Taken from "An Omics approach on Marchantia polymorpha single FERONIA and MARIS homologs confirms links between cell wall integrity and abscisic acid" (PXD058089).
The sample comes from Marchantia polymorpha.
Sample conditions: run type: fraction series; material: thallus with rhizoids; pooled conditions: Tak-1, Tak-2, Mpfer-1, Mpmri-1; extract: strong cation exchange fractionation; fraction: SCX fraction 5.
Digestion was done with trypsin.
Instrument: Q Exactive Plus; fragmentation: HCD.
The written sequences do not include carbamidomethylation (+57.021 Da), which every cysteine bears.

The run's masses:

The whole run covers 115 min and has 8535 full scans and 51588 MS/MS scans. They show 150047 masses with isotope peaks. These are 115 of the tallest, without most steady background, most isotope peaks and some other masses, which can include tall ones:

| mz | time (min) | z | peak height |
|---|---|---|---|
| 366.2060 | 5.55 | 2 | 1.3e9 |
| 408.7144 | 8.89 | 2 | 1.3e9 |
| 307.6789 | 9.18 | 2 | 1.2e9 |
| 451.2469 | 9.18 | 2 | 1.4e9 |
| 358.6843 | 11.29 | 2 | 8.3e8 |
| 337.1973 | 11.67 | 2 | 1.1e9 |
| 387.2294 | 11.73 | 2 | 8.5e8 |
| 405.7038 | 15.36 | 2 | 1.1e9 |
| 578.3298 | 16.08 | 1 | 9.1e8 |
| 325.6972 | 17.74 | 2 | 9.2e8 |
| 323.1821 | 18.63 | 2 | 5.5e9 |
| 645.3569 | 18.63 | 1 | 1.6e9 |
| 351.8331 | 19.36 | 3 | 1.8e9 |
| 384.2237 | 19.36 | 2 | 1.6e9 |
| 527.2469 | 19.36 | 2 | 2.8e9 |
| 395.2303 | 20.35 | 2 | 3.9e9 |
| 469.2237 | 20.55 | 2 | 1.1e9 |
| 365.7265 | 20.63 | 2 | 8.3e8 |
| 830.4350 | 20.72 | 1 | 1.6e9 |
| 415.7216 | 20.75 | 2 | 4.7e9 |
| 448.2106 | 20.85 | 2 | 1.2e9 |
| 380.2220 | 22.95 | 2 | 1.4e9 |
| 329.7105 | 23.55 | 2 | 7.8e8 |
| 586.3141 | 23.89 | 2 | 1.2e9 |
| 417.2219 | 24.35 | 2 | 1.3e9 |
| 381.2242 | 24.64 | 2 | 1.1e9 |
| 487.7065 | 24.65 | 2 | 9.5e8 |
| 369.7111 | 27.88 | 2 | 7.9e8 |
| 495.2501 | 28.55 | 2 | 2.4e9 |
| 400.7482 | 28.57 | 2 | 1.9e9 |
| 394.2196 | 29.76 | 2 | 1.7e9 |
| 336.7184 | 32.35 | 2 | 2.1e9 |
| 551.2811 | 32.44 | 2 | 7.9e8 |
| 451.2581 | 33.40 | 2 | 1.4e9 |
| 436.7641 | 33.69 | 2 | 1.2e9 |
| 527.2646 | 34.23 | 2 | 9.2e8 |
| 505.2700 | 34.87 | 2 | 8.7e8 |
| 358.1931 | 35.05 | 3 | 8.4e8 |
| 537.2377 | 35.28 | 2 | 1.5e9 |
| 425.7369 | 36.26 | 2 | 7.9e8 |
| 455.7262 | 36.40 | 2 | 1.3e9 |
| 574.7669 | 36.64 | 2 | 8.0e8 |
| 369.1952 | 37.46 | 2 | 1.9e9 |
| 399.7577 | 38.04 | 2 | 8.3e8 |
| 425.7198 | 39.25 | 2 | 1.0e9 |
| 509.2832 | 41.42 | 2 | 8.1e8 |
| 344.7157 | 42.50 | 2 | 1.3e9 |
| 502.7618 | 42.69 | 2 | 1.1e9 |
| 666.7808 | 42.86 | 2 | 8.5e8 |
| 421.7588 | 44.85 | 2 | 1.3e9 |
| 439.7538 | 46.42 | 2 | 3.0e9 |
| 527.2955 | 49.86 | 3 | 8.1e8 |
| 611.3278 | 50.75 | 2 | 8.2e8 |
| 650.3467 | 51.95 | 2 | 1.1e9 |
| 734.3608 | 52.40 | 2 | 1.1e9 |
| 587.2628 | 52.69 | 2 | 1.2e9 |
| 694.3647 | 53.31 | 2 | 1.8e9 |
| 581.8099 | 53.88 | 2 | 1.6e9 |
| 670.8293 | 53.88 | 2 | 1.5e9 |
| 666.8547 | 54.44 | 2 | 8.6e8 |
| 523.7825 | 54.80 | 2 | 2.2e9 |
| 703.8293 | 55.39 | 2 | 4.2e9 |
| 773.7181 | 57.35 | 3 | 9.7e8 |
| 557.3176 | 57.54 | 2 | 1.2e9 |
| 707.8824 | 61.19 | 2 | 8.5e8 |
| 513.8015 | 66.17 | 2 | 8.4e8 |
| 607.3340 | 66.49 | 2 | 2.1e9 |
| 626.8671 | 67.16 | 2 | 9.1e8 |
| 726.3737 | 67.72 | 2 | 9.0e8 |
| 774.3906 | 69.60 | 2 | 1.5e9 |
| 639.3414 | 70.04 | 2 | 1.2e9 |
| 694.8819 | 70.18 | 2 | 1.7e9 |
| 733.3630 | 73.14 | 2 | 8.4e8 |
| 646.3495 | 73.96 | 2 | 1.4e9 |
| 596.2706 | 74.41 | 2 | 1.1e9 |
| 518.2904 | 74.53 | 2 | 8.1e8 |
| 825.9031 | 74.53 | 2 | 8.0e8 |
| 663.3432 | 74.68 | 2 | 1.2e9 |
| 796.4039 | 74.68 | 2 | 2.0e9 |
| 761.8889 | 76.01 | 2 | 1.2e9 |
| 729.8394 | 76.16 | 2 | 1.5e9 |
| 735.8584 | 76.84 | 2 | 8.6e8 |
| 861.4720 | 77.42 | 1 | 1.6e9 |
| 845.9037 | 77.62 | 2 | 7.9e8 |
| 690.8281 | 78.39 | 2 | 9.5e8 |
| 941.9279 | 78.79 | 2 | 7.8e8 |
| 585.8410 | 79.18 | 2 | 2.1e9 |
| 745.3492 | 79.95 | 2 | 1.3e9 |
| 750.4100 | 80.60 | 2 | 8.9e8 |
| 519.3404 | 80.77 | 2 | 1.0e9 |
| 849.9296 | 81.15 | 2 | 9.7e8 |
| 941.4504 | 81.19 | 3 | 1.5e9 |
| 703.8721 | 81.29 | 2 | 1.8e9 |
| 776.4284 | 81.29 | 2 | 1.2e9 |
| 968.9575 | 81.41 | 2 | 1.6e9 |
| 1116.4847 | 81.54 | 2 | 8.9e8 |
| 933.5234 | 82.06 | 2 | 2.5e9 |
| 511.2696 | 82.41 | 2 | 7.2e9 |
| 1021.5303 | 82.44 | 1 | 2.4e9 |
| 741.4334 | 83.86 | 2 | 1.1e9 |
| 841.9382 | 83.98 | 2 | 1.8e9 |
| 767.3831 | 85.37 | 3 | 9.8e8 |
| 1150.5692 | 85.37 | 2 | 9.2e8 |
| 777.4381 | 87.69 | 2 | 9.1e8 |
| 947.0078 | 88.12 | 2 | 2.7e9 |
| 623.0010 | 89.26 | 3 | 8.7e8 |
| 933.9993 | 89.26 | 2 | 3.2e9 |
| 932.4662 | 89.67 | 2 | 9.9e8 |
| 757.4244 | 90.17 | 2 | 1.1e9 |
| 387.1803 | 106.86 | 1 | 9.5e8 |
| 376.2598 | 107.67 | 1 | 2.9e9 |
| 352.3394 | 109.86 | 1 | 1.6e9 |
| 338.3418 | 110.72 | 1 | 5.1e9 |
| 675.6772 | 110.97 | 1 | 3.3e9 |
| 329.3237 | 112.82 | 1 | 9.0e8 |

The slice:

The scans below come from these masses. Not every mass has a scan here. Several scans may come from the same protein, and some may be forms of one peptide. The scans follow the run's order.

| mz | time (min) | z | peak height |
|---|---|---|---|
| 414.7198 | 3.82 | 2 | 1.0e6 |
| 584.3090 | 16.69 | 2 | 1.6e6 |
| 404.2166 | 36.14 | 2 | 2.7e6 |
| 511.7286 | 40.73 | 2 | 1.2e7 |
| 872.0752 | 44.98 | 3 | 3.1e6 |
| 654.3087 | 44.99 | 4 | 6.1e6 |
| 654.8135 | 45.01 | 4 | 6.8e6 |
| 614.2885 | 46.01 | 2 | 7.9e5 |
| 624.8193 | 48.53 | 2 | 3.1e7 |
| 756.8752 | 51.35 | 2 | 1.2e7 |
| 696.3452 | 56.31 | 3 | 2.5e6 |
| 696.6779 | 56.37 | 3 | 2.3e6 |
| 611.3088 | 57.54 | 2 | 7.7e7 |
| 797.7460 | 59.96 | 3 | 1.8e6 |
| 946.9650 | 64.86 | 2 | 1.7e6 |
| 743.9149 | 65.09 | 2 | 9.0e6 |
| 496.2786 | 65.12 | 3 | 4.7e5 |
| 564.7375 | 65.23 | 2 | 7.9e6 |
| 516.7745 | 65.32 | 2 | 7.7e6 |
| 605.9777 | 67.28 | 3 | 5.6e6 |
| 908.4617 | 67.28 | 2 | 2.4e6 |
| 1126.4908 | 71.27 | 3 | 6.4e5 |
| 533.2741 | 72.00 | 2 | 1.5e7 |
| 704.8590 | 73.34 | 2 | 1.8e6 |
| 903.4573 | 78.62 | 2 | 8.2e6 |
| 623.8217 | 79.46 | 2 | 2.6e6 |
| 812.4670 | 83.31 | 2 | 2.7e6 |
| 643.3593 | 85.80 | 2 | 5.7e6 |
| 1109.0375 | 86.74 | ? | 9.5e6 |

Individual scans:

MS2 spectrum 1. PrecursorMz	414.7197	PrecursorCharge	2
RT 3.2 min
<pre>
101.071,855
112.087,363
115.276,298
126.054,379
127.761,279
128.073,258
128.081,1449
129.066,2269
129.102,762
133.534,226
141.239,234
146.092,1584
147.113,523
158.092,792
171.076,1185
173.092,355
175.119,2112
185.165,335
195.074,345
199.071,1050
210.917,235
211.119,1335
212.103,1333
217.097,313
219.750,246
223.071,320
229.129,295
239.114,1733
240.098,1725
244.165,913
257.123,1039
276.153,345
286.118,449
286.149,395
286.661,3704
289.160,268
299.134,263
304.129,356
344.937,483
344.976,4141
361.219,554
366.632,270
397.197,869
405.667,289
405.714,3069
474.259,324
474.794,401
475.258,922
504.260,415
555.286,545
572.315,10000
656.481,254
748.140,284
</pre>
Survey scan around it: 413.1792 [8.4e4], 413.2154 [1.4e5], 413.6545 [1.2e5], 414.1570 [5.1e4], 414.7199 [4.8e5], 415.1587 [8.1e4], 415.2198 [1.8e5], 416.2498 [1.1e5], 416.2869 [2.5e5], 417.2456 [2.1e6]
Call: QQPNSVR (60%); anything else (40%)
From: Phosphatidylinositol-specific phospholipase C X domain-containing protein (Mp_7g03830, A0AAF6BVW3), if the peptide is right
Annotated peaks: a1 = 101.071; R-NH3 immonium = 112.087; y1-NH3 = 158.092; y1 = 175.119; internal PN = 212.103; a2 = 229.129; b2-H2O = 239.114; b2-NH3 = 240.098; b2 = 257.123; y5^2+ = 286.661; internal PNS = 299.134; y3 = 361.219; precursor-H2O^2+ = 405.714; y4 = 475.258; y5-NH3 = 555.286; y5 = 572.315

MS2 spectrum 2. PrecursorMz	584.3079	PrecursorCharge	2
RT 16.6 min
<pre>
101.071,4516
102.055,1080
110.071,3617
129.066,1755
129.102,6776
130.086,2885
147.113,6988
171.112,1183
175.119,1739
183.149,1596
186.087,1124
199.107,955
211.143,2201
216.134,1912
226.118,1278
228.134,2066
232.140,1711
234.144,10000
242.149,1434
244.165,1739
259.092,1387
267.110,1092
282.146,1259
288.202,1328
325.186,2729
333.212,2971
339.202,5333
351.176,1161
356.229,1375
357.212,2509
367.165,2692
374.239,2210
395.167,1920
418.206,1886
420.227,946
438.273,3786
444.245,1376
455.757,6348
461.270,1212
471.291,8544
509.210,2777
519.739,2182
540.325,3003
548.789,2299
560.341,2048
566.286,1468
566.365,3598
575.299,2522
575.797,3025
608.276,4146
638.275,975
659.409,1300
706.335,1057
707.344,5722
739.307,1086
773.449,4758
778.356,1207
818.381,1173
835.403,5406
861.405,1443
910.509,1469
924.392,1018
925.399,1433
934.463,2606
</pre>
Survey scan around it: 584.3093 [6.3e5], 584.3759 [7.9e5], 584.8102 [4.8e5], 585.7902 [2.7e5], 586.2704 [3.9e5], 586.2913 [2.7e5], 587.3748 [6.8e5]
Call: AGEHNVVQVSK (99%)
From: Phytocyanin domain-containing protein (Mp_3g14680, A0AAF6B0U7)
Annotated peaks: a2 = 101.071; E immonium = 102.055; H immonium = 110.071; b2 = 129.066; y1-H2O = 129.102; y1-NH3 = 130.086; y1 = 147.113; y2-H2O = 216.134; internal VQ = 228.134; y2 = 234.144; internal EH = 267.110; y3 = 333.212; internal HNV = 351.176; b4 = 395.167; b8^2+ = 418.206; y4-NH3 = 444.245; y8^2+ = 455.757; y4 = 461.270; b5 = 509.210; y10^2+ = 548.789; y5 = 560.341; precursor-H2O^2+ = 575.299; precursor-NH3^2+ = 575.797; b6 = 608.276; y6 = 659.409; b7 = 707.344; y7 = 773.449; b8-NH3 = 818.381; b8 = 835.403; y8 = 910.509; b9 = 934.463

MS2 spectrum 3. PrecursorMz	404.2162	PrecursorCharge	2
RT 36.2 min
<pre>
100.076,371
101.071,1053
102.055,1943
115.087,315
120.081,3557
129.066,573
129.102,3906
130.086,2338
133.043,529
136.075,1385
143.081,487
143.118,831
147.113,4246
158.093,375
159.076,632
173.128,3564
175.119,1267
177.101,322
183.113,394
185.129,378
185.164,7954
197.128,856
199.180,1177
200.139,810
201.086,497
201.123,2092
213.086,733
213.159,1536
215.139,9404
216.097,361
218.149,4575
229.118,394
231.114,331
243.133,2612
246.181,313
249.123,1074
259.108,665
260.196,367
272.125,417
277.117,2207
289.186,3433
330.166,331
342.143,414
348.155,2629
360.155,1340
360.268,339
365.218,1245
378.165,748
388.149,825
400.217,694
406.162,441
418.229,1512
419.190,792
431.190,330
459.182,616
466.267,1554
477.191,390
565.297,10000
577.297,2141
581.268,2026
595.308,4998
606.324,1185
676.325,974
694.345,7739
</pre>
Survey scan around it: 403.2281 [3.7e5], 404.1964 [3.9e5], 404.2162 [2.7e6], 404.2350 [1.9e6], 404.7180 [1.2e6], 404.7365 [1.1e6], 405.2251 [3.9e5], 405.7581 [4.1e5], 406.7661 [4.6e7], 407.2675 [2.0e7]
Call: LEFEAAK (99%)
From: Phosphoadenosine phosphosulphate reductase domain-containing protein (AXG93_685s1120, A0A176WG19)
Annotated peaks: E immonium = 102.055; internal AA-CO = 115.087; F immonium = 120.081; y1-H2O = 129.102; y1-NH3 = 130.086; internal AA = 143.081; y1 = 147.113; y2-H2O = 200.139; internal EA = 201.086; y2-NH3 = 201.123; a2 = 215.139; y2 = 218.149; b2 = 243.133; internal EF-CO = 249.123; internal EF-H2O = 259.108; internal EAA = 272.125; internal EF = 277.117; y3 = 289.186; internal FEA = 348.155; internal EFE-H2O = 388.149; y4-H2O = 400.217; internal EFE = 406.162; y4 = 418.229; internal FEAA = 419.190; y5 = 565.297; y6-H2O = 676.325; y6 = 694.345

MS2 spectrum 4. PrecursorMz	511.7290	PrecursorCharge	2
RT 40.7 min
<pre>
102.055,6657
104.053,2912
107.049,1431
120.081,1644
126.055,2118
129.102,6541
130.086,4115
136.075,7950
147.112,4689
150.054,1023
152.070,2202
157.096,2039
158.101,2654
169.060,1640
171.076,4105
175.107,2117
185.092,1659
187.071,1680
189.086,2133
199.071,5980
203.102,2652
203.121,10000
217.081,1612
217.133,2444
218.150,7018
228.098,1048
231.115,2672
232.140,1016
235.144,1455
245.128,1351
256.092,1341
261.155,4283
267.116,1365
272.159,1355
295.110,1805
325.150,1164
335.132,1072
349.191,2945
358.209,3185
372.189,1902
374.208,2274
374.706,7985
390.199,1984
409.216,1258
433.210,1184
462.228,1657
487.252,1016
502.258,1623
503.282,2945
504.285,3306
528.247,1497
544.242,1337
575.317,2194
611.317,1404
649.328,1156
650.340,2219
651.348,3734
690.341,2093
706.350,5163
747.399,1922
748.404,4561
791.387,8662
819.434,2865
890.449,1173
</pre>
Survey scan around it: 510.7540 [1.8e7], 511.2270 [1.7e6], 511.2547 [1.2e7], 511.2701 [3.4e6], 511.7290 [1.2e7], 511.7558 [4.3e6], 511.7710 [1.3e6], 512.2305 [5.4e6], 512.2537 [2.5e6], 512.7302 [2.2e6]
Call: unassigned

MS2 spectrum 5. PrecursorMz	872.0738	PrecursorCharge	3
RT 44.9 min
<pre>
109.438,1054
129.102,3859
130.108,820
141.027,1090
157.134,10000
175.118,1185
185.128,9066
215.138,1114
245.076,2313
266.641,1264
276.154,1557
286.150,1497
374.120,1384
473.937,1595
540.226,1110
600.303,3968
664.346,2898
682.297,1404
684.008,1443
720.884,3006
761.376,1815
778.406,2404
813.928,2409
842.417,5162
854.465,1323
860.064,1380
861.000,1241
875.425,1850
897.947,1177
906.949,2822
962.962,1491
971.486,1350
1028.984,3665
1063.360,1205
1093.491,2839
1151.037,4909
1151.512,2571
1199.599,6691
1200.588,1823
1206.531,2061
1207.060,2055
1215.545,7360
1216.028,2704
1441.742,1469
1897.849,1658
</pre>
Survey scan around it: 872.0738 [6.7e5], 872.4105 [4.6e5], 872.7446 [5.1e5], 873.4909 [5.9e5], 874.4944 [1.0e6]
Call: ALEDEDEEGADLKPQVNGAGGKDEK (99%)
From: Pre-mRNA-splicing factor SYF1 (AXG93_2036s1020, A0A176VVV3)
Annotated peaks: y1-H2O = 129.102; a2 = 157.134; b2 = 185.128; internal ED = 245.076; y2 = 276.154; internal EDE = 374.120; b5-H2O = 540.226; y12^2+ = 600.303; y13^2+ = 664.346; y14^2+ = 720.884; y8 = 761.376; y15^2+ = 778.406; y16^2+ = 813.928; y9 = 875.425; y18-H2O^2+ = 897.947; y18^2+ = 906.949; y19-NH3^2+ = 962.962; y19^2+ = 971.486; y20^2+ = 1028.984; y22^2+ = 1151.037; y12 = 1199.599; y23-H2O^2+ = 1206.531; y23^2+ = 1215.545

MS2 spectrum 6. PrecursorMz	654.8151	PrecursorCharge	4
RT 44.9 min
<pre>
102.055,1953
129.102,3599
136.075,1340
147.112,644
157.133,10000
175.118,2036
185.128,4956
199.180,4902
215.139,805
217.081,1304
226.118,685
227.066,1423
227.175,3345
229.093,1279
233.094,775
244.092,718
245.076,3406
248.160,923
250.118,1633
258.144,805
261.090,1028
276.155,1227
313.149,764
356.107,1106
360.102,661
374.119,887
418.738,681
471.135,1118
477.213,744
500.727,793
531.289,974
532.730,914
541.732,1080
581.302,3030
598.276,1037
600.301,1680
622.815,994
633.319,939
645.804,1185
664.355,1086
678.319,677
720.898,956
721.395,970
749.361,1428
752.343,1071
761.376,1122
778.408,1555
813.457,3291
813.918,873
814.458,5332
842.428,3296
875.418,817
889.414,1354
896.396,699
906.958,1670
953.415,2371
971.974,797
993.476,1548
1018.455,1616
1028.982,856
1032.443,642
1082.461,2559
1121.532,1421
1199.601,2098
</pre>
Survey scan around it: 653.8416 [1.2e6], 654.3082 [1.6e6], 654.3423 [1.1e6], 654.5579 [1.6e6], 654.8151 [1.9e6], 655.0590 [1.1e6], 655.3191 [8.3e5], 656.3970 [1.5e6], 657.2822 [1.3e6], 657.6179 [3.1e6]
Call: ALEDEDEEGADLKPQVNGAGGKDEK isolated at M+2 (90%)
From: Pre-mRNA-splicing factor SYF1 (AXG93_2036s1020, A0A176VVV3)
Annotated peaks: E immonium = 102.055; y1-H2O = 129.102; y1 = 147.112; a2 = 157.133; b2 = 185.128; internal GAD = 244.092; y2-H2O = 258.144; y2 = 276.155; internal EDE-H2O = 356.107; internal DED = 360.102; internal EDE = 374.119; y12^2+ = 600.301; y6 = 633.319; y13^2+ = 664.355; y14^2+ = 720.898; y14^2+ 13C = 721.395; y8 = 761.376; y15^2+ = 778.408; y16^2+ = 813.918; y17^2+ = 842.428; y9 = 875.418; y18^2+ = 906.958; y20^2+ = 1028.982; y12 = 1199.601

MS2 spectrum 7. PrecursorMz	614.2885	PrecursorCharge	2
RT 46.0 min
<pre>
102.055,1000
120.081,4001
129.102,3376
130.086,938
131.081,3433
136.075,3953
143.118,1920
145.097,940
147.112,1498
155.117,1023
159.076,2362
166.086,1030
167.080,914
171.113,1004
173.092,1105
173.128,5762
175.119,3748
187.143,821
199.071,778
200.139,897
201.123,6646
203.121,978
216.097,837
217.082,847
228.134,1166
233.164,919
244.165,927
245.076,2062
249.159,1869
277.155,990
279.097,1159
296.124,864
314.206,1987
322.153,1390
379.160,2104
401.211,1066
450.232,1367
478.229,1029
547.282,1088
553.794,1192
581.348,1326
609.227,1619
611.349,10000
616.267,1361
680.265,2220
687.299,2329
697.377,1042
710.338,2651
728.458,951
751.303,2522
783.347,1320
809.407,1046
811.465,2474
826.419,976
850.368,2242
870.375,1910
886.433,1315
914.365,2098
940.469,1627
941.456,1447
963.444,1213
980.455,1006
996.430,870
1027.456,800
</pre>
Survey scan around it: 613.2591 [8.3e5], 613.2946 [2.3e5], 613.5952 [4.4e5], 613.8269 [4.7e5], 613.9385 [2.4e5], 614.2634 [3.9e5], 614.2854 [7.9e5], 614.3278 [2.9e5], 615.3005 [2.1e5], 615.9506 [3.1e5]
Call: SILYAAGDDM[+15.9949]R (99%)
From: Uncharacterized protein (AXG93_2584s1020, A0A176VGE5)
Annotated peaks: Y immonium = 136.075; a2 = 173.128; y1 = 175.119; b2 = 201.123; b3 = 314.206; y2 = 322.153; y5 = 609.227; y6-CH4SO = 616.267; y6 = 680.265; y7-CH4SO = 687.299; y7 = 751.303; y8-CH4SO = 850.368; y8 = 914.365; y9 = 1027.456

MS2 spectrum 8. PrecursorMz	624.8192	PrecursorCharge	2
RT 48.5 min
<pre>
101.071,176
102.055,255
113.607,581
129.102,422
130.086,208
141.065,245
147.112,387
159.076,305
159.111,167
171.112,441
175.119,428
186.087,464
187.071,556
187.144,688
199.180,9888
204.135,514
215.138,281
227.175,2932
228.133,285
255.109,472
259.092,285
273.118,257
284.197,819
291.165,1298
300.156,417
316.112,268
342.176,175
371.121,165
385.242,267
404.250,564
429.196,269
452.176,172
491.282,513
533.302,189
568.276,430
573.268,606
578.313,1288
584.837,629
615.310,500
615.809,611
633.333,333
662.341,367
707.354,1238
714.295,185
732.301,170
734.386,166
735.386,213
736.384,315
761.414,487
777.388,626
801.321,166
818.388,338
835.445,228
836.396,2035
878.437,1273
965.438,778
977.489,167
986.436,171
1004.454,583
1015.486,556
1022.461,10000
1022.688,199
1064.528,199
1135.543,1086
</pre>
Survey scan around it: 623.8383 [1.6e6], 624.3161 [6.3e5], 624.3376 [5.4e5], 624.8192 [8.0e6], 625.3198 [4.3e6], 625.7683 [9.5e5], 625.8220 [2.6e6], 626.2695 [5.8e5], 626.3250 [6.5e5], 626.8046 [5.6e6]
Call: LLGEEESSLSGK (99%)
From: Inositol-1-monophosphatase (Mp_1g28700, A0AAF6AVB5)
Annotated peaks: E immonium = 102.055; y1-H2O = 129.102; y1-NH3 = 130.086; y1 = 147.112; internal GE-CO = 159.076; internal LG = 171.112; internal GE = 187.071; a2 = 199.180; y2 = 204.135; b2 = 227.175; internal EE = 259.092; b3 = 284.197; y3 = 291.165; internal LGE = 300.156; internal GEE = 316.112; y4 = 404.250; internal LGEE = 429.196; y5 = 491.282; y11^2+ = 568.276; y6 = 578.313; precursor-H2O^2+ = 615.809; y7 = 707.354; y8-H2O = 818.388; y8 = 836.396; y9 = 965.438; y10-H2O = 1004.454; y10 = 1022.461; y11 = 1135.543

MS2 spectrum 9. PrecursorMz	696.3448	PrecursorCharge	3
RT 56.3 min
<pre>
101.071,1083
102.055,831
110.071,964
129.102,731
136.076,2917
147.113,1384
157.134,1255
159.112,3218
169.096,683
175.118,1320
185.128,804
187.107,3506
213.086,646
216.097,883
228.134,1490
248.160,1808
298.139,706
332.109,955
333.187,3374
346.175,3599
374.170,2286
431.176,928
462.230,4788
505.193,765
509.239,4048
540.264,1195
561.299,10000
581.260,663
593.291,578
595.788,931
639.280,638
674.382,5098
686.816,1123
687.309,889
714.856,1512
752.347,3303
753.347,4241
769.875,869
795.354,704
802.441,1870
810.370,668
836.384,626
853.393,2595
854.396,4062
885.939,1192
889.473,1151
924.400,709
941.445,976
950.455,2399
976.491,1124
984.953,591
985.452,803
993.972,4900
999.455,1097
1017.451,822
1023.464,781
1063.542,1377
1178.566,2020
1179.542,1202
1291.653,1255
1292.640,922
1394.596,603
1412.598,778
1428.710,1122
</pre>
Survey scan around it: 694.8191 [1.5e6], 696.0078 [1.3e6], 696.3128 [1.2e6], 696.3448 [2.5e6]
Call: VSEDVQHLDSSSQIVEGTR isolated at M+1 (90%)
From: C2H2-type domain-containing protein (Mp_7g11940, A0AAF6BYL3)
Annotated peaks: Q immonium = 101.071; E immonium = 102.055; H immonium = 110.071; a2 = 159.112; b2-H2O = 169.096; y1 = 175.118; b2 = 187.107; internal SQ = 216.097; internal VQ = 228.134; b3-H2O = 298.139; internal SED = 332.109; y3 = 333.187; b4 = 431.176; y4 = 462.230; y5 = 561.299; y6 = 674.382; y13^2+ = 714.856; y14-H2O^2+ = 769.875; b7 = 795.354; y7 = 802.441; y16^2+ = 885.939; y8 = 889.473; y17-H2O^2+ = 941.445; y17^2+ = 950.455; y18-NH3^2+ = 985.452; y18^2+ = 993.972; b9 = 1023.464; y10 = 1063.542; y11 = 1178.566; y12 = 1291.653; y13 = 1428.710

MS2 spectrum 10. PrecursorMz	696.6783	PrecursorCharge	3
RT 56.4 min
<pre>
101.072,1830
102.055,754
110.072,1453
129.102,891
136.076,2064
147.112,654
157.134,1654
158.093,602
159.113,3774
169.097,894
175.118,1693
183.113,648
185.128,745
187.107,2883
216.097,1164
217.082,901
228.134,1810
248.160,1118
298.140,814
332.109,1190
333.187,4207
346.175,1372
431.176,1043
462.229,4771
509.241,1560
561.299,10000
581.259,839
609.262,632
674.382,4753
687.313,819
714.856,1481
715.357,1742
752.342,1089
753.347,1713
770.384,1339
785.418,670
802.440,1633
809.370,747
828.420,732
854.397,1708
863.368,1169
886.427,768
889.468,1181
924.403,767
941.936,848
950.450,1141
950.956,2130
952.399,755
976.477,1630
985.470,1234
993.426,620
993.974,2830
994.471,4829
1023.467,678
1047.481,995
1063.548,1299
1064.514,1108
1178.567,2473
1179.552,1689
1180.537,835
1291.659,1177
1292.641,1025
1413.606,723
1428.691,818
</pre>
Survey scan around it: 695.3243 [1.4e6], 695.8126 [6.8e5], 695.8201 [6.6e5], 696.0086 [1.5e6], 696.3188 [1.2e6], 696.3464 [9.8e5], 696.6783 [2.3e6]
Call: VSEDVQHLDSSSQIVEGTR isolated at M+2 (99%)
From: C2H2-type domain-containing protein (Mp_7g11940, A0AAF6BYL3)
Annotated peaks: Q immonium = 101.072; E immonium = 102.055; H immonium = 110.072; y1-NH3 = 158.093; a2 = 159.113; b2-H2O = 169.097; y1 = 175.118; b2 = 187.107; internal SQ = 216.097; internal SE = 217.082; internal VQ = 228.134; b3-H2O = 298.140; internal SED = 332.109; y3 = 333.187; b4 = 431.176; y4 = 462.229; y5 = 561.299; y6 = 674.382; y13^2+ = 714.856; y13^2+ 13C = 715.357; y7-NH3 = 785.418; y7 = 802.440; y15^2+ = 828.420; y8 = 889.468; y17-NH3^2+ = 941.936; y17^2+ = 950.450; y17^2+ 13C = 950.956; y18^2+ = 993.974; y18^2+ 13C = 994.471; b9 = 1023.467; y11 = 1178.567

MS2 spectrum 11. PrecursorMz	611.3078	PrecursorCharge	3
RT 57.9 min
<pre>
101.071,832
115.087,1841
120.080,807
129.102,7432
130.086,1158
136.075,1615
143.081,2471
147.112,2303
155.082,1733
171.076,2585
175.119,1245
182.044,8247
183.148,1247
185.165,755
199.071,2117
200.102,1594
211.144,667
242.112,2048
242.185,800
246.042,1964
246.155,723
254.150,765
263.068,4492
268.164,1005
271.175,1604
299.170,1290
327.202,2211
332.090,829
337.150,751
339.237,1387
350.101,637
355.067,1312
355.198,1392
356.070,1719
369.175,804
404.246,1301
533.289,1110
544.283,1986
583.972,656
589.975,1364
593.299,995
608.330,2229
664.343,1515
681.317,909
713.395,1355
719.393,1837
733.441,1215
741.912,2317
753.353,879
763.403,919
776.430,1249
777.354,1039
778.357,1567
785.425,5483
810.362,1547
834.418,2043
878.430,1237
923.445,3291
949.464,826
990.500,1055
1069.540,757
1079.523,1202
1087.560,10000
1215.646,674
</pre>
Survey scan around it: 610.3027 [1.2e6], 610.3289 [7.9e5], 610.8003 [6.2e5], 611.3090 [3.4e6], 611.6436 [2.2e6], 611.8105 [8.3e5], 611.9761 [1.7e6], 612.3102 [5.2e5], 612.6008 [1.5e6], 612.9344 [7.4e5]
Call: DM[+15.9949]SGPLKPGVDSVEGTVK (99%)
From: Uncharacterized protein (AXG93_406s1660, A0A176VBD0)
Annotated peaks: y1-H2O = 129.102; y1-NH3 = 130.086; y1 = 147.112; b2-CH4SO = 199.071; internal SGP = 242.112; internal PGV = 254.150; b2 = 263.068; internal GPL = 268.164; b3-H2O = 332.090; internal PLK = 339.237; b3 = 350.101; internal SGPL = 355.198; internal PGVD = 369.175; y4 = 404.246; y5 = 533.289; y11^2+ = 544.283; precursor-CH4SO^3+ = 589.975; y12^2+ = 608.330; y14^2+ = 713.395; y7 = 719.393; y15^2+ = 741.912; y16-H2O^2+ = 776.430; y16^2+ = 785.425; y8 = 834.418; y10 = 990.500; y11-H2O = 1069.540; y11 = 1087.560; y12 = 1215.646
Probable second peptide in the scan: AAGVLENFSEGK, charge 2, m/z 611.31; its peaks: b2 = 143.081; b3 = 200.102; b4 = 299.170; y6 = 681.317; y7 = 810.362; y8 = 923.445

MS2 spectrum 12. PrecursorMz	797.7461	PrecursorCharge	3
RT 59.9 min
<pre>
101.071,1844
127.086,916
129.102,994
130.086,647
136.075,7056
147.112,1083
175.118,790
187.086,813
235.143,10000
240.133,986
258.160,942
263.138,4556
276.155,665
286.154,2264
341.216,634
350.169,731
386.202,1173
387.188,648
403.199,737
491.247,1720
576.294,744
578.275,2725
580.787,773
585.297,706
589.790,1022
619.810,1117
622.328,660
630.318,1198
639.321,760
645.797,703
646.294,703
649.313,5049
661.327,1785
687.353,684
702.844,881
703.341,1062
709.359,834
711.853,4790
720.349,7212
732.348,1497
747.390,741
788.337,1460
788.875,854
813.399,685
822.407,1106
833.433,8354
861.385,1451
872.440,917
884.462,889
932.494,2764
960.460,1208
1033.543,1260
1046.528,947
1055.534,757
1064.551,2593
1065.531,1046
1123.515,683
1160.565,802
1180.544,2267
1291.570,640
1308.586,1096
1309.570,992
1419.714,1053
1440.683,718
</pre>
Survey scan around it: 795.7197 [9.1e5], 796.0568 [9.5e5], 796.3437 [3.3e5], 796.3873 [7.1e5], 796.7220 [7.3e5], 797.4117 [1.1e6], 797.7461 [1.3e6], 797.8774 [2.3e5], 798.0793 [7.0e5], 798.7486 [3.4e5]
Call: YVSAQVVHSPTSTTVIAASSQEK isolated at M+1 (99%)
From: Ribosomal protein L18 (AXG93_2752s1570, A0A176VV22)
Annotated peaks: Q immonium = 101.071; y1-H2O = 129.102; y1-NH3 = 130.086; Y immonium = 136.075; y1 = 147.112; a2 = 235.143; b2 = 263.138; y2 = 276.155; b3 = 350.169; y3-H2O = 386.202; y3-NH3 = 387.188; b4-H2O = 403.199; y4 = 491.247; b11-H2O^2+ = 576.294; y5 = 578.275; b11^2+ = 585.297; b12-H2O^2+ = 619.810; b6-H2O = 630.318; y6 = 649.313; y7 = 720.349; b7 = 747.390; y16-H2O^2+ = 813.399; y16^2+ = 822.407; y8 = 833.433; b8 = 884.462; y9 = 932.494; y10 = 1033.543; y21-H2O^2+ = 1055.534; y21^2+ = 1064.551; y14 = 1419.714; b14-H2O = 1440.683

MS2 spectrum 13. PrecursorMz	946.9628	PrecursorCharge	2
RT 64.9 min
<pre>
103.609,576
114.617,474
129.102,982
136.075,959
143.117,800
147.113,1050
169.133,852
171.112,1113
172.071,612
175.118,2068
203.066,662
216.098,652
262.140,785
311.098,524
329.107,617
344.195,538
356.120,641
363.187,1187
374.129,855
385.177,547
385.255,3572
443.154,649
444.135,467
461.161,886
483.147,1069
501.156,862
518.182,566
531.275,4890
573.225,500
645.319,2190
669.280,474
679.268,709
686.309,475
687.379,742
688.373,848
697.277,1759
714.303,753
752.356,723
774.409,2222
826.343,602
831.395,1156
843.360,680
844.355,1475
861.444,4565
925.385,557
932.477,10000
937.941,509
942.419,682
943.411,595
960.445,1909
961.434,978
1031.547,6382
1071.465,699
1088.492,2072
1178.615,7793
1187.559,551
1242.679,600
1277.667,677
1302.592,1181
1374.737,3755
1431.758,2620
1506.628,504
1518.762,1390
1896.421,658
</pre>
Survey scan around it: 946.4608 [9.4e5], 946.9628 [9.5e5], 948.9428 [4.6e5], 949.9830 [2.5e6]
Call: SDGNSGPVFVASSSSQPLR isolated at M+1 (99%)
From: C2H2-type domain-containing protein (Mp_7g11940, A0AAF6BYL3)
Annotated peaks: internal VA-CO = 143.117; internal VA = 171.112; internal GN = 172.071; y1 = 175.118; b2 = 203.066; internal SQ = 216.098; internal PVF = 344.195; b4-H2O = 356.120; b4 = 374.129; y3 = 385.255; b5-H2O = 443.154; b5-NH3 = 444.135; b5 = 461.161; b6-NH3 = 501.156; b6 = 518.182; a8 = 686.309; y6 = 687.379; b8-NH3 = 697.277; b8 = 714.303; y7 = 774.409; b9-H2O = 843.360; y8 = 861.444; y9 = 932.477; precursor-NH3^2+ = 937.941; b10-H2O = 942.419; b10-NH3 = 943.411; b10 = 960.445; y10 = 1031.547; y11 = 1178.615; y13 = 1374.737; y14 = 1431.758

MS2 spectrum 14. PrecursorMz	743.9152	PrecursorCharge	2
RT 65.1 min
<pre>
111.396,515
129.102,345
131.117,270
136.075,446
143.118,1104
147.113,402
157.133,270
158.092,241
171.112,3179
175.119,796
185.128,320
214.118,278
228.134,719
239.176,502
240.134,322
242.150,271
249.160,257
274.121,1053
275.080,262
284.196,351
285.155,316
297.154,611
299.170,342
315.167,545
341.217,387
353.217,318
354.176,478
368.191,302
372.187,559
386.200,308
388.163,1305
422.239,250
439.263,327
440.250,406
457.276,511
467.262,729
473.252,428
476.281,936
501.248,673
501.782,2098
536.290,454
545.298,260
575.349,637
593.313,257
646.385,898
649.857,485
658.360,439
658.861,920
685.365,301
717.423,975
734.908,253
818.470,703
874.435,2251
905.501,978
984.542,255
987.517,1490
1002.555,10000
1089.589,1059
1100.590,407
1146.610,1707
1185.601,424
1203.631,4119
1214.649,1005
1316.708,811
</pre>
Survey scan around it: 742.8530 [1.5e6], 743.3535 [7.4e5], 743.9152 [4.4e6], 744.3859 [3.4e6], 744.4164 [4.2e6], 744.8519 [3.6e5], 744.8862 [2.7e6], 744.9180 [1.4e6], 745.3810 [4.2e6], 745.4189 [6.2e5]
Call: VALGGSPSTAAVSTLR (99%)
From: Uncharacterized protein (AXG93_2584s1020, A0A176VGE5)
Annotated peaks: a2 = 143.118; internal AL-CO = 157.133; y1-NH3 = 158.092; b2 = 171.112; y1 = 175.119; internal AL = 185.128; internal LGG = 228.134; internal ALG = 242.150; b3 = 284.196; internal ALGG = 299.170; internal LGGS = 315.167; b4 = 341.217; b6-H2O = 467.262; y4 = 476.281; y10^2+ = 501.782; y11-H2O^2+ = 536.290; y11^2+ = 545.298; y5 = 575.349; y13-H2O^2+ = 593.313; y6 = 646.385; y14-H2O^2+ = 649.857; y14^2+ = 658.861; y7 = 717.423; precursor-H2O^2+ = 734.908; y8 = 818.470; y9 = 905.501; y10-H2O = 984.542; y10 = 1002.555; y11 = 1089.589; y12 = 1146.610; y13 = 1203.631; y14 = 1316.708

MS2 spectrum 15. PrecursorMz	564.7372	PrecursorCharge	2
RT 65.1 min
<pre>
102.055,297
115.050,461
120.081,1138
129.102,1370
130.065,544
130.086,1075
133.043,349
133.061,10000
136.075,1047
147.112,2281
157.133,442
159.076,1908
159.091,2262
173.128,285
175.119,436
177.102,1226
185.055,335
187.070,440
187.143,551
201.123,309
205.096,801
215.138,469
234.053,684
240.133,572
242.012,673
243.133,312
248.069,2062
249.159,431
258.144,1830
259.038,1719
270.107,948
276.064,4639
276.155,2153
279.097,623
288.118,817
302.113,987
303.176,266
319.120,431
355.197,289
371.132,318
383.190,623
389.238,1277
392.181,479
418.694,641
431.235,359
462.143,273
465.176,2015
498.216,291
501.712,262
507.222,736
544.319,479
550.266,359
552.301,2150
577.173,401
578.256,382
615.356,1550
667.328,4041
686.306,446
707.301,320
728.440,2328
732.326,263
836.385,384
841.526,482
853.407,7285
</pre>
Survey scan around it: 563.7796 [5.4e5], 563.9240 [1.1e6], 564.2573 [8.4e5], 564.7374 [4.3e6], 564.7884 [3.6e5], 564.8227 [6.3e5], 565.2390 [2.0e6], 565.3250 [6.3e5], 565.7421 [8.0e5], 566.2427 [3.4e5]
Call: DCWDYIEK (99%)
From: Phosphoadenosine phosphosulphate reductase domain-containing protein (AXG93_685s1120, A0A176WG19)
Annotated peaks: E immonium = 102.055; y1-H2O = 129.102; y1-NH3 = 130.086; C(cam) immonium = 133.043; Y immonium = 136.075; y1 = 147.112; W immonium = 159.091; internal IE-CO = 215.138; internal IE = 243.133; a2 = 248.069; y2-H2O = 258.144; b2 = 276.064; y2 = 276.155; internal DY = 279.097; internal WD = 302.113; y3 = 389.238; internal DYI = 392.181; y6-NH3^2+ = 418.694; b3 = 462.143; internal WDY = 465.176; y7-H2O^2+ = 498.216; y7^2+ = 507.222; y4 = 552.301; b4 = 577.173; internal WDYI = 578.256; y5 = 667.328; y6-NH3 = 836.385; y6 = 853.407

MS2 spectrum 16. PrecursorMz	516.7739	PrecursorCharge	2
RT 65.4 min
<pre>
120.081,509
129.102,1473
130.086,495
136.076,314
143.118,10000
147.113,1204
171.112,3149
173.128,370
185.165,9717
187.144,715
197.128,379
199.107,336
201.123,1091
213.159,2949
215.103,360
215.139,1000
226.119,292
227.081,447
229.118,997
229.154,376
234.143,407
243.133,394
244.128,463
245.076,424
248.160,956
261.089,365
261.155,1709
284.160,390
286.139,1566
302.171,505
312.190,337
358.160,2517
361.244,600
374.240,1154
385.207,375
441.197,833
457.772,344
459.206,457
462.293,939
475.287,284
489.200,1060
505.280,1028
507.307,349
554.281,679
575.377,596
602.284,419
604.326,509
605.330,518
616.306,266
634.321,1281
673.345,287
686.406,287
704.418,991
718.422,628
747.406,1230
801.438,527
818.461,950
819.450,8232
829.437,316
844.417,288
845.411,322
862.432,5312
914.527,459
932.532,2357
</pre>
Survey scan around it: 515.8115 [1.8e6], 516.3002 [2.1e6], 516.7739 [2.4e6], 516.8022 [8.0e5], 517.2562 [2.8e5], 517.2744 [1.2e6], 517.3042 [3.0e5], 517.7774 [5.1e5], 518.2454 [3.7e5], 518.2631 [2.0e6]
Call: AVDLEMLNK (99%)
From: Inositol-1-monophosphatase (Mp_1g28700, A0AAF6AVB5)
Annotated peaks: y1-H2O = 129.102; y1-NH3 = 130.086; a2 = 143.118; y1 = 147.113; b2 = 171.112; y2-NH3 = 244.128; y2 = 261.155; b3 = 286.139; internal DLE = 358.160; y3 = 374.240; internal DLEM = 489.200; y4 = 505.280; y5-H2O = 616.306; y5 = 634.321; y6 = 747.406; y7-H2O = 844.417; y7-NH3 = 845.411; y7 = 862.432

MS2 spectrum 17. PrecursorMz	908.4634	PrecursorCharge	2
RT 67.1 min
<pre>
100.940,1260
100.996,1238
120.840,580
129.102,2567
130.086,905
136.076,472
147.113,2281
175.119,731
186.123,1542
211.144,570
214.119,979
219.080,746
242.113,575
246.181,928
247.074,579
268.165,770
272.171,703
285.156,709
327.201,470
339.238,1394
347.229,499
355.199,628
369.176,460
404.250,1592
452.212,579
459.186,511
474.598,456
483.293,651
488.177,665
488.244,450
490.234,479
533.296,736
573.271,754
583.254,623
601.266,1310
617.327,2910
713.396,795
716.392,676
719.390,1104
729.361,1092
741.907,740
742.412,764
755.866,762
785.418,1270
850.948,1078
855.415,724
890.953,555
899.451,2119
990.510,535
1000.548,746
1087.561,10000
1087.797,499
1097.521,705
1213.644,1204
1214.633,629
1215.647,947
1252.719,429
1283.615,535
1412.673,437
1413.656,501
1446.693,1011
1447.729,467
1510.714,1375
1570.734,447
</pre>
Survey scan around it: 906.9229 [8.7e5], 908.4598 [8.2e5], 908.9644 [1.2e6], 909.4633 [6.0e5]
Against scan 11, the neutral mass is about 15.99 Da lighter. Shared peaks include that scan's y5, y7, y10, y11, y12, y14^2+, y15^2+ and y16^2+. Shifted by that mass: scan 11's b2 to 247.074.
Call: DMSGPLKPGVDSVEGTVK (99%)
From: Uncharacterized protein (AXG93_406s1660, A0A176VBD0)
Annotated peaks: y1-H2O = 129.102; y1-NH3 = 130.086; y1 = 147.113; internal PL = 211.144; a2 = 219.080; internal SGP = 242.113; y2 = 246.181; b2 = 247.074; internal GPL = 268.165; internal PLK = 339.238; y3 = 347.229; internal SGPL = 355.199; internal PGVD = 369.176; y4 = 404.250; b5 = 488.177; y5 = 533.296; a6 = 573.271; b6-H2O = 583.254; b6 = 601.266; y14^2+ = 713.396; y7 = 719.390; b7 = 729.361; y15^2+ = 741.907; y15^2+ 13C = 742.412; y16^2+ = 785.418; y17^2+ = 850.948; precursor-H2O^2+ = 899.451; y10 = 990.510; y11 = 1087.561; b11 = 1097.521; y12 = 1215.647; b13 = 1283.615; b14 = 1412.673; b16 = 1570.734

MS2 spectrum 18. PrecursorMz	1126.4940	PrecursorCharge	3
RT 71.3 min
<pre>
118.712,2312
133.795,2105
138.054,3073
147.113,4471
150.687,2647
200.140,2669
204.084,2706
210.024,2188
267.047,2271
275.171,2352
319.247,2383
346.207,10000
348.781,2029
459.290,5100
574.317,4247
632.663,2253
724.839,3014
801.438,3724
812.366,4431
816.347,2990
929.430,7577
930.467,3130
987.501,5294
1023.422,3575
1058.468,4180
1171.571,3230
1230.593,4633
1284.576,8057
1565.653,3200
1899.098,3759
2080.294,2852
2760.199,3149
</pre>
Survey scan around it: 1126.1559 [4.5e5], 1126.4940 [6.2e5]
Call: KAM[+15.9949]NPEEIELQEDDEDDEGGEGENLDIAQK isolated at M+1 (85%); anything else (15%)
From: Pre-mRNA-splicing factor SYF1 (AXG93_2036s1020, A0A176VVV3)
Annotated peaks: y1 = 147.113; b2 = 200.140; y2 = 275.171; y3 = 346.207; y4 = 459.290; y5 = 574.317; y7 = 801.438; b7 = 816.347; b8 = 929.430; y9 = 987.501; b9 = 1058.468; b10 = 1171.571; y12 = 1230.593

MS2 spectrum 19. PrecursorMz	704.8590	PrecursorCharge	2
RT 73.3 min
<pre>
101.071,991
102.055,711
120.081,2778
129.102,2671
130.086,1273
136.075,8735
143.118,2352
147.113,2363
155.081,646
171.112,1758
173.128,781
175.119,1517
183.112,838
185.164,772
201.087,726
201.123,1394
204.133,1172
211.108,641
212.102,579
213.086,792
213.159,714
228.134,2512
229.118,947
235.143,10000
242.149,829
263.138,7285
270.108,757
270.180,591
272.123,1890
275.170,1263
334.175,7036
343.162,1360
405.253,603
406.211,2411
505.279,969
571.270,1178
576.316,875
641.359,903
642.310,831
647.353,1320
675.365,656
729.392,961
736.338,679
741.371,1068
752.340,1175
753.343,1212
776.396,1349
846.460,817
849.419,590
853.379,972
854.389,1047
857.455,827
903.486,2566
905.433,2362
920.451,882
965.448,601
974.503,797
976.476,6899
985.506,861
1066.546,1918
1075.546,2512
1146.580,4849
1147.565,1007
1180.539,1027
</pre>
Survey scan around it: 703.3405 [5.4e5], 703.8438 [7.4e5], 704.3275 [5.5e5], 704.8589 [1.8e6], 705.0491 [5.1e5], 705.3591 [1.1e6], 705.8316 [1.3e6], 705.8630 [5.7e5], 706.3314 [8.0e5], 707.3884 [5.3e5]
Call: YVAVAEEAAVMAGK (99%)
From: Inositol-1-monophosphatase (Mp_1g28700, A0AAF6AVB5)
Annotated peaks: E immonium = 102.055; y1-H2O = 129.102; y1-NH3 = 130.086; Y immonium = 136.075; internal VA-CO = 143.118; y1 = 147.113; internal VA = 171.112; internal AE = 201.087; y2 = 204.133; a2 = 235.143; internal AVA = 242.149; b2 = 263.138; internal VAV = 270.180; internal EAA = 272.123; y3 = 275.170; b3 = 334.175; y4 = 406.211; y5 = 505.279; y6 = 576.316; y7 = 647.353; y8 = 776.396; y9 = 905.433; y10 = 976.476; b10-H2O = 985.506; y11 = 1075.546; y12 = 1146.580

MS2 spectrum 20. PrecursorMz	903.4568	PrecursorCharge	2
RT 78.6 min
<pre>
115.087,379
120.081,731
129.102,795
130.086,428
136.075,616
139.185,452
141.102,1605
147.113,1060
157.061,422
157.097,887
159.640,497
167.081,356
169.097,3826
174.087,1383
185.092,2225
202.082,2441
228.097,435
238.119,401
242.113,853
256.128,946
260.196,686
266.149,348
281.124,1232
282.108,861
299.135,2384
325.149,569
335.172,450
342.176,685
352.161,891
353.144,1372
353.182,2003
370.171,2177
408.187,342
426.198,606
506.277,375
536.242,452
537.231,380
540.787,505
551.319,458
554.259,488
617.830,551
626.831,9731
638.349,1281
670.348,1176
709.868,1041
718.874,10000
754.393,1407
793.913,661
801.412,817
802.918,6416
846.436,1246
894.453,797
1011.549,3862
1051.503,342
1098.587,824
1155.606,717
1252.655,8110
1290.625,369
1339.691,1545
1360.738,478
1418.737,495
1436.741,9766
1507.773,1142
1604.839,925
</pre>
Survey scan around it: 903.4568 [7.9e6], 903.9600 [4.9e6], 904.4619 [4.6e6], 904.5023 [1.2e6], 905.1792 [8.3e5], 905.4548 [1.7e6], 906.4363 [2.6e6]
Call: NSPAPSPGSPLYSSGFLK (99%)
From: Phosphatidylinositol-specific phospholipase C X domain-containing protein (Mp_7g03830, A0AAF6BVW3)
Annotated peaks: F immonium = 120.081; y1-H2O = 129.102; y1-NH3 = 130.086; Y immonium = 136.075; internal PA-CO = 141.102; y1 = 147.113; internal SP-CO = 157.097; internal SP-H2O = 167.081; internal PA = 169.097; a2 = 174.087; internal SP = 185.092; b2 = 202.082; internal SPA-H2O = 238.119; internal SPG = 242.113; internal SPA = 256.128; y2 = 260.196; internal PAP = 266.149; b3-H2O = 281.124; b3-NH3 = 282.108; b3 = 299.135; a4 = 342.176; b4-H2O = 352.161; b4-NH3 = 353.144; internal SPAP = 353.182; b4 = 370.171; internal PSPGS = 426.198; y9^2+ = 506.277; b6-H2O = 536.242; b6-NH3 = 537.231; y10-H2O^2+ = 540.787; y5 = 551.319; b6 = 554.259; y12-H2O^2+ = 617.830; y12^2+ = 626.831; y6 = 638.349; y13^2+ = 670.348; y14-H2O^2+ = 709.868; y14^2+ = 718.874; y15^2+ = 754.393; y16-H2O^2+ = 793.913; y7 = 801.412; y16^2+ = 802.918; y17^2+ = 846.436; precursor-H2O^2+ = 894.453; y9 = 1011.549; y10 = 1098.587; y11 = 1155.606; y12 = 1252.655; y13 = 1339.691; y14-H2O = 1418.737; y14 = 1436.741; y15 = 1507.773; y16 = 1604.839

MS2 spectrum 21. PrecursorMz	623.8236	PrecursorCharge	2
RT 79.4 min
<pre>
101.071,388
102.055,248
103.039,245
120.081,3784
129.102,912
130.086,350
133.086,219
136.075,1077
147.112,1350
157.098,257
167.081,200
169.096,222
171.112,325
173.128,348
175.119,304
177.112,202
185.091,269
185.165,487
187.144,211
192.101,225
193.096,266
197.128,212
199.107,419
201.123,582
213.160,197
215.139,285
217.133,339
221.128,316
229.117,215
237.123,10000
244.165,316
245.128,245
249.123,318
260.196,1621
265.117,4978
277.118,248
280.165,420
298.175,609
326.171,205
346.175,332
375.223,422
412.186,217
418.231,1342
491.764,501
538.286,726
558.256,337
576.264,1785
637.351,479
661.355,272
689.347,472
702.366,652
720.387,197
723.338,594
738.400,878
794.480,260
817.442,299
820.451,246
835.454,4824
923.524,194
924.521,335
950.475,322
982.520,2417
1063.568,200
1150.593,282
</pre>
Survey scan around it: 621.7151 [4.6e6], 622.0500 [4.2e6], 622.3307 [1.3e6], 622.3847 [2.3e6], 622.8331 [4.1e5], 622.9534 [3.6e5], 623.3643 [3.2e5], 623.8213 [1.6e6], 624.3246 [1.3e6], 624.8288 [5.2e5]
Call: TYFPTVYDIK (99%)
From: poly(A)-specific ribonuclease (AXG93_1847s1350, A0A176VH30)
Annotated peaks: F immonium = 120.081; y1-H2O = 129.102; y1-NH3 = 130.086; Y immonium = 136.075; y1 = 147.112; internal PT-CO = 171.112; internal TV-CO = 173.128; internal PT = 199.107; internal TV = 201.123; internal FP-CO = 217.133; internal DI = 229.117; a2 = 237.123; internal FP = 245.128; y2 = 260.196; b2 = 265.117; internal PTV-H2O = 280.165; internal PTV = 298.175; internal FPT = 346.175; y3 = 375.223; b3 = 412.186; y7^2+ = 418.231; y8^2+ = 491.764; y4 = 538.286; internal PTVYD = 576.264; y5 = 637.351; internal PTVYDI = 689.347; y6-H2O = 720.387; y6 = 738.400; y7-H2O = 817.442; y7 = 835.454; y8 = 982.520

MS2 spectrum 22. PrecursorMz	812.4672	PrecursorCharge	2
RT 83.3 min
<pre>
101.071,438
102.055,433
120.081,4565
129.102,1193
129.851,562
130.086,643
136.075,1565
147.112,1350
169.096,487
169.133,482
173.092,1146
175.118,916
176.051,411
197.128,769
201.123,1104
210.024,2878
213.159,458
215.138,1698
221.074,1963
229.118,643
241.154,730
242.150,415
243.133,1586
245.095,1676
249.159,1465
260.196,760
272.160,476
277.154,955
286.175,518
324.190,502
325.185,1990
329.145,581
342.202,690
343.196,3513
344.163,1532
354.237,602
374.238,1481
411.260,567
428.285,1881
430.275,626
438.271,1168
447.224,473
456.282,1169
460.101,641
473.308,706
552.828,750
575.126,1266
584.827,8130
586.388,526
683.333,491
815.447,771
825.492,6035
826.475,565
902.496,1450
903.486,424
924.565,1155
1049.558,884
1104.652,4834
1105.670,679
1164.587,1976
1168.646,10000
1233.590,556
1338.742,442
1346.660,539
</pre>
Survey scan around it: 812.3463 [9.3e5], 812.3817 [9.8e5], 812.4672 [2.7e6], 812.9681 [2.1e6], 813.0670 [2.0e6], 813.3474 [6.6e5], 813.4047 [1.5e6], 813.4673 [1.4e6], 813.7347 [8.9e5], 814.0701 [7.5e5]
Call: TALGLPM[+15.9949]VPQAVGVVR (99%)
From: Uncharacterized protein (AXG93_406s1660, A0A176VBD0)
Annotated peaks: Q immonium = 101.071; internal VP-CO = 169.133; b2 = 173.092; y1 = 175.118; internal VP = 197.128; internal ALG = 242.150; internal PM[+15.9949] = 245.095; b3 = 286.175; b4-H2O = 325.185; b4 = 343.196; internal PM[+15.9949]V = 344.163; a5 = 428.285; y4 = 430.275; b5-H2O = 438.271; b5 = 456.282; y11-CH4SO^2+ = 552.828; y11^2+ = 584.827; y8 = 825.492; y9 = 924.565; y11-CH4SO = 1104.652; y11 = 1168.646; y13 = 1338.742

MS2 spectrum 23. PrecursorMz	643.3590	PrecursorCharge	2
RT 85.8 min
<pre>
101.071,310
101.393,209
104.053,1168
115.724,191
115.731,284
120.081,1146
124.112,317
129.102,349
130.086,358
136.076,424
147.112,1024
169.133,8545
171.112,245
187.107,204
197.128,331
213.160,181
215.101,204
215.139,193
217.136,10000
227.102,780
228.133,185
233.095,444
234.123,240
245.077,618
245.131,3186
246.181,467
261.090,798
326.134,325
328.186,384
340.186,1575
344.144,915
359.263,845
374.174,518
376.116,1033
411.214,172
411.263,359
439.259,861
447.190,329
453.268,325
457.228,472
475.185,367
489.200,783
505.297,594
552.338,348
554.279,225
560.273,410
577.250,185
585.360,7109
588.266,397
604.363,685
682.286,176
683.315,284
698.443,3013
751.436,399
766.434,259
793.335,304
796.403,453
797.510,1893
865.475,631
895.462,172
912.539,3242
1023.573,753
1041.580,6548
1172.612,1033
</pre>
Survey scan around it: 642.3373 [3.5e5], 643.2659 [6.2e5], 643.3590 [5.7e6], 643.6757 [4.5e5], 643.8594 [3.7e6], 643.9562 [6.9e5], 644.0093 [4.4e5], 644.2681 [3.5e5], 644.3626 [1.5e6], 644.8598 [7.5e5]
Call: LMEDVLPELVK (99%)
From: Uncharacterized protein (AXG93_406s1660, A0A176VBD0)
Annotated peaks: M immonium = 104.053; y1-H2O = 129.102; y1-NH3 = 130.086; y1 = 147.112; internal DV-CO = 187.107; internal VL = 213.160; internal DV = 215.101; a2 = 217.136; internal PE = 227.102; internal ME-CO = 233.095; internal ED = 245.077; b2 = 245.131; y2 = 246.181; internal ME = 261.090; internal EDV-H2O = 326.134; internal DVL = 328.186; internal LPE = 340.186; internal EDV = 344.144; y3 = 359.263; b3 = 374.174; internal MED = 376.116; internal LPEL = 453.268; internal EDVL = 457.228; internal MEDV = 475.185; b4 = 489.200; a5 = 560.273; y5 = 585.360; b5 = 588.266; y6 = 698.443; y7 = 797.510; y8 = 912.539; y9-H2O = 1023.573; y9 = 1041.580; y10 = 1172.612
Probable second peptide in the scan: FTVNTATSAGLNFVTTGVK, charge 3, m/z 643.34; its peaks: y5 = 505.297; y6 = 604.363; y7 = 751.436; y8 = 865.475

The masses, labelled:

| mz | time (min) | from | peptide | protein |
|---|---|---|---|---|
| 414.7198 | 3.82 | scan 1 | QQPNSVR (uncertain) | Phosphatidylinositol-specific phospholipase C X domain-containing protein (A0AAF6BVW3), if the peptide is right |
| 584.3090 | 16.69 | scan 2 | AGEHNVVQVSK | Phytocyanin domain-containing protein (A0AAF6B0U7) |
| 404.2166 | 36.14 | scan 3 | LEFEAAK | Phosphoadenosine phosphosulphate reductase domain-containing protein (A0A176WG19) |
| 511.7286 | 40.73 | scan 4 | unknown | - |
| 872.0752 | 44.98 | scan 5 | ALEDEDEEGADLKPQVNGAGGKDEK | Pre-mRNA-splicing factor SYF1 (A0A176VVV3) |
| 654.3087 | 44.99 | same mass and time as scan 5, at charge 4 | ALEDEDEEGADLKPQVNGAGGKDEK | Pre-mRNA-splicing factor SYF1 (A0A176VVV3) |
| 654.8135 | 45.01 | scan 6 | ALEDEDEEGADLKPQVNGAGGKDEK isolated at M+2 | Pre-mRNA-splicing factor SYF1 (A0A176VVV3) |
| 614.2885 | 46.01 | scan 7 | SILYAAGDDM[+15.9949]R | Uncharacterized protein (A0A176VGE5) |
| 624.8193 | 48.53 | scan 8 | LLGEEESSLSGK | Inositol-1-monophosphatase (A0AAF6AVB5) |
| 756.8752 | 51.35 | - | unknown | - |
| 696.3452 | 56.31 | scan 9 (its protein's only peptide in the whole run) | VSEDVQHLDSSSQIVEGTR isolated at M+1 | C2H2-type domain-containing protein (A0AAF6BYL3) (rests on one peptide) |
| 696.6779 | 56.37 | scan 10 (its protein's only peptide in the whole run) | VSEDVQHLDSSSQIVEGTR isolated at M+2 | C2H2-type domain-containing protein (A0AAF6BYL3) (rests on one peptide) |
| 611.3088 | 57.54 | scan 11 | DM[+15.9949]SGPLKPGVDSVEGTVK | Uncharacterized protein (A0A176VBD0) |
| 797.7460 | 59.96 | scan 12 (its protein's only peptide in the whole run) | YVSAQVVHSPTSTTVIAASSQEK isolated at M+1 | Ribosomal protein L18 (A0A176VV22) (rests on one peptide) |
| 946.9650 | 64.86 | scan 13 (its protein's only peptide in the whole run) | SDGNSGPVFVASSSSQPLR isolated at M+1 | C2H2-type domain-containing protein (A0AAF6BYL3) (rests on one peptide) |
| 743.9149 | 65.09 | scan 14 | VALGGSPSTAAVSTLR | Uncharacterized protein (A0A176VGE5) |
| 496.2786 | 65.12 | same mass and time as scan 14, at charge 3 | VALGGSPSTAAVSTLR | Uncharacterized protein (A0A176VGE5) |
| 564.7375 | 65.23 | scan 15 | DCWDYIEK | Phosphoadenosine phosphosulphate reductase domain-containing protein (A0A176WG19) |
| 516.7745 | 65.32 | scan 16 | AVDLEMLNK | Inositol-1-monophosphatase (A0AAF6AVB5) |
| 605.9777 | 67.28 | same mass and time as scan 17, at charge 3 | DMSGPLKPGVDSVEGTVK | Uncharacterized protein (A0A176VBD0) |
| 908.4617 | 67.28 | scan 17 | DMSGPLKPGVDSVEGTVK | Uncharacterized protein (A0A176VBD0) |
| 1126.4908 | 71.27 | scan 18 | KAM[+15.9949]NPEEIELQEDDEDDEGGEGENLDIAQK isolated at M+1 | Pre-mRNA-splicing factor SYF1 (A0A176VVV3) |
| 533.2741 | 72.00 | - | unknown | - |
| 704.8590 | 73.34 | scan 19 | YVAVAEEAAVMAGK | Inositol-1-monophosphatase (A0AAF6AVB5) |
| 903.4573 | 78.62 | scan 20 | NSPAPSPGSPLYSSGFLK | Phosphatidylinositol-specific phospholipase C X domain-containing protein (A0AAF6BVW3) |
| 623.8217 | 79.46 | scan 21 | TYFPTVYDIK | poly(A)-specific ribonuclease (A0A176VH30) |
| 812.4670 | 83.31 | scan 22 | TALGLPM[+15.9949]VPQAVGVVR | Uncharacterized protein (A0A176VBD0) |
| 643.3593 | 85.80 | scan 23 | LMEDVLPELVK | Uncharacterized protein (A0A176VBD0) |
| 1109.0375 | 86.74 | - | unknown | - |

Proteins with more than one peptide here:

- Scans 3 and 15: 2 peptides of Phosphoadenosine phosphosulphate reductase domain-containing protein (AXG93_685s1120, A0A176WG19). These scans cover residues 47-54 and 551-557 of its 1276 residues.
- Scans 5, 6 and 18: 2 peptides of Pre-mRNA-splicing factor SYF1 (AXG93_2036s1020, A0A176VVV3). These scans cover residues 307-331 and 848-877 of its 920 residues.
- Scans 7 and 14: 2 peptides of Uncharacterized protein (AXG93_2584s1020, A0A176VGE5). These scans cover residues 602-617 and 656-666 of its 673 residues.
- Scans 8, 16 and 19: 3 peptides of Inositol-1-monophosphatase (Mp_1g28700, A0AAF6AVB5). These scans cover residues 2-24 and 69-80 of its 272 residues.
- Scans 9, 10 and 13: 2 peptides of C2H2-type domain-containing protein (Mp_7g11940, A0AAF6BYL3). These scans cover residues 674-692 and 1581-1599 of its 2385 residues.
- Scans 11, 17, 22 and 23: 3 peptides of Uncharacterized protein (AXG93_406s1660, A0A176VBD0). These scans cover residues 200-217, 248-258 and 312-327 of its 407 residues.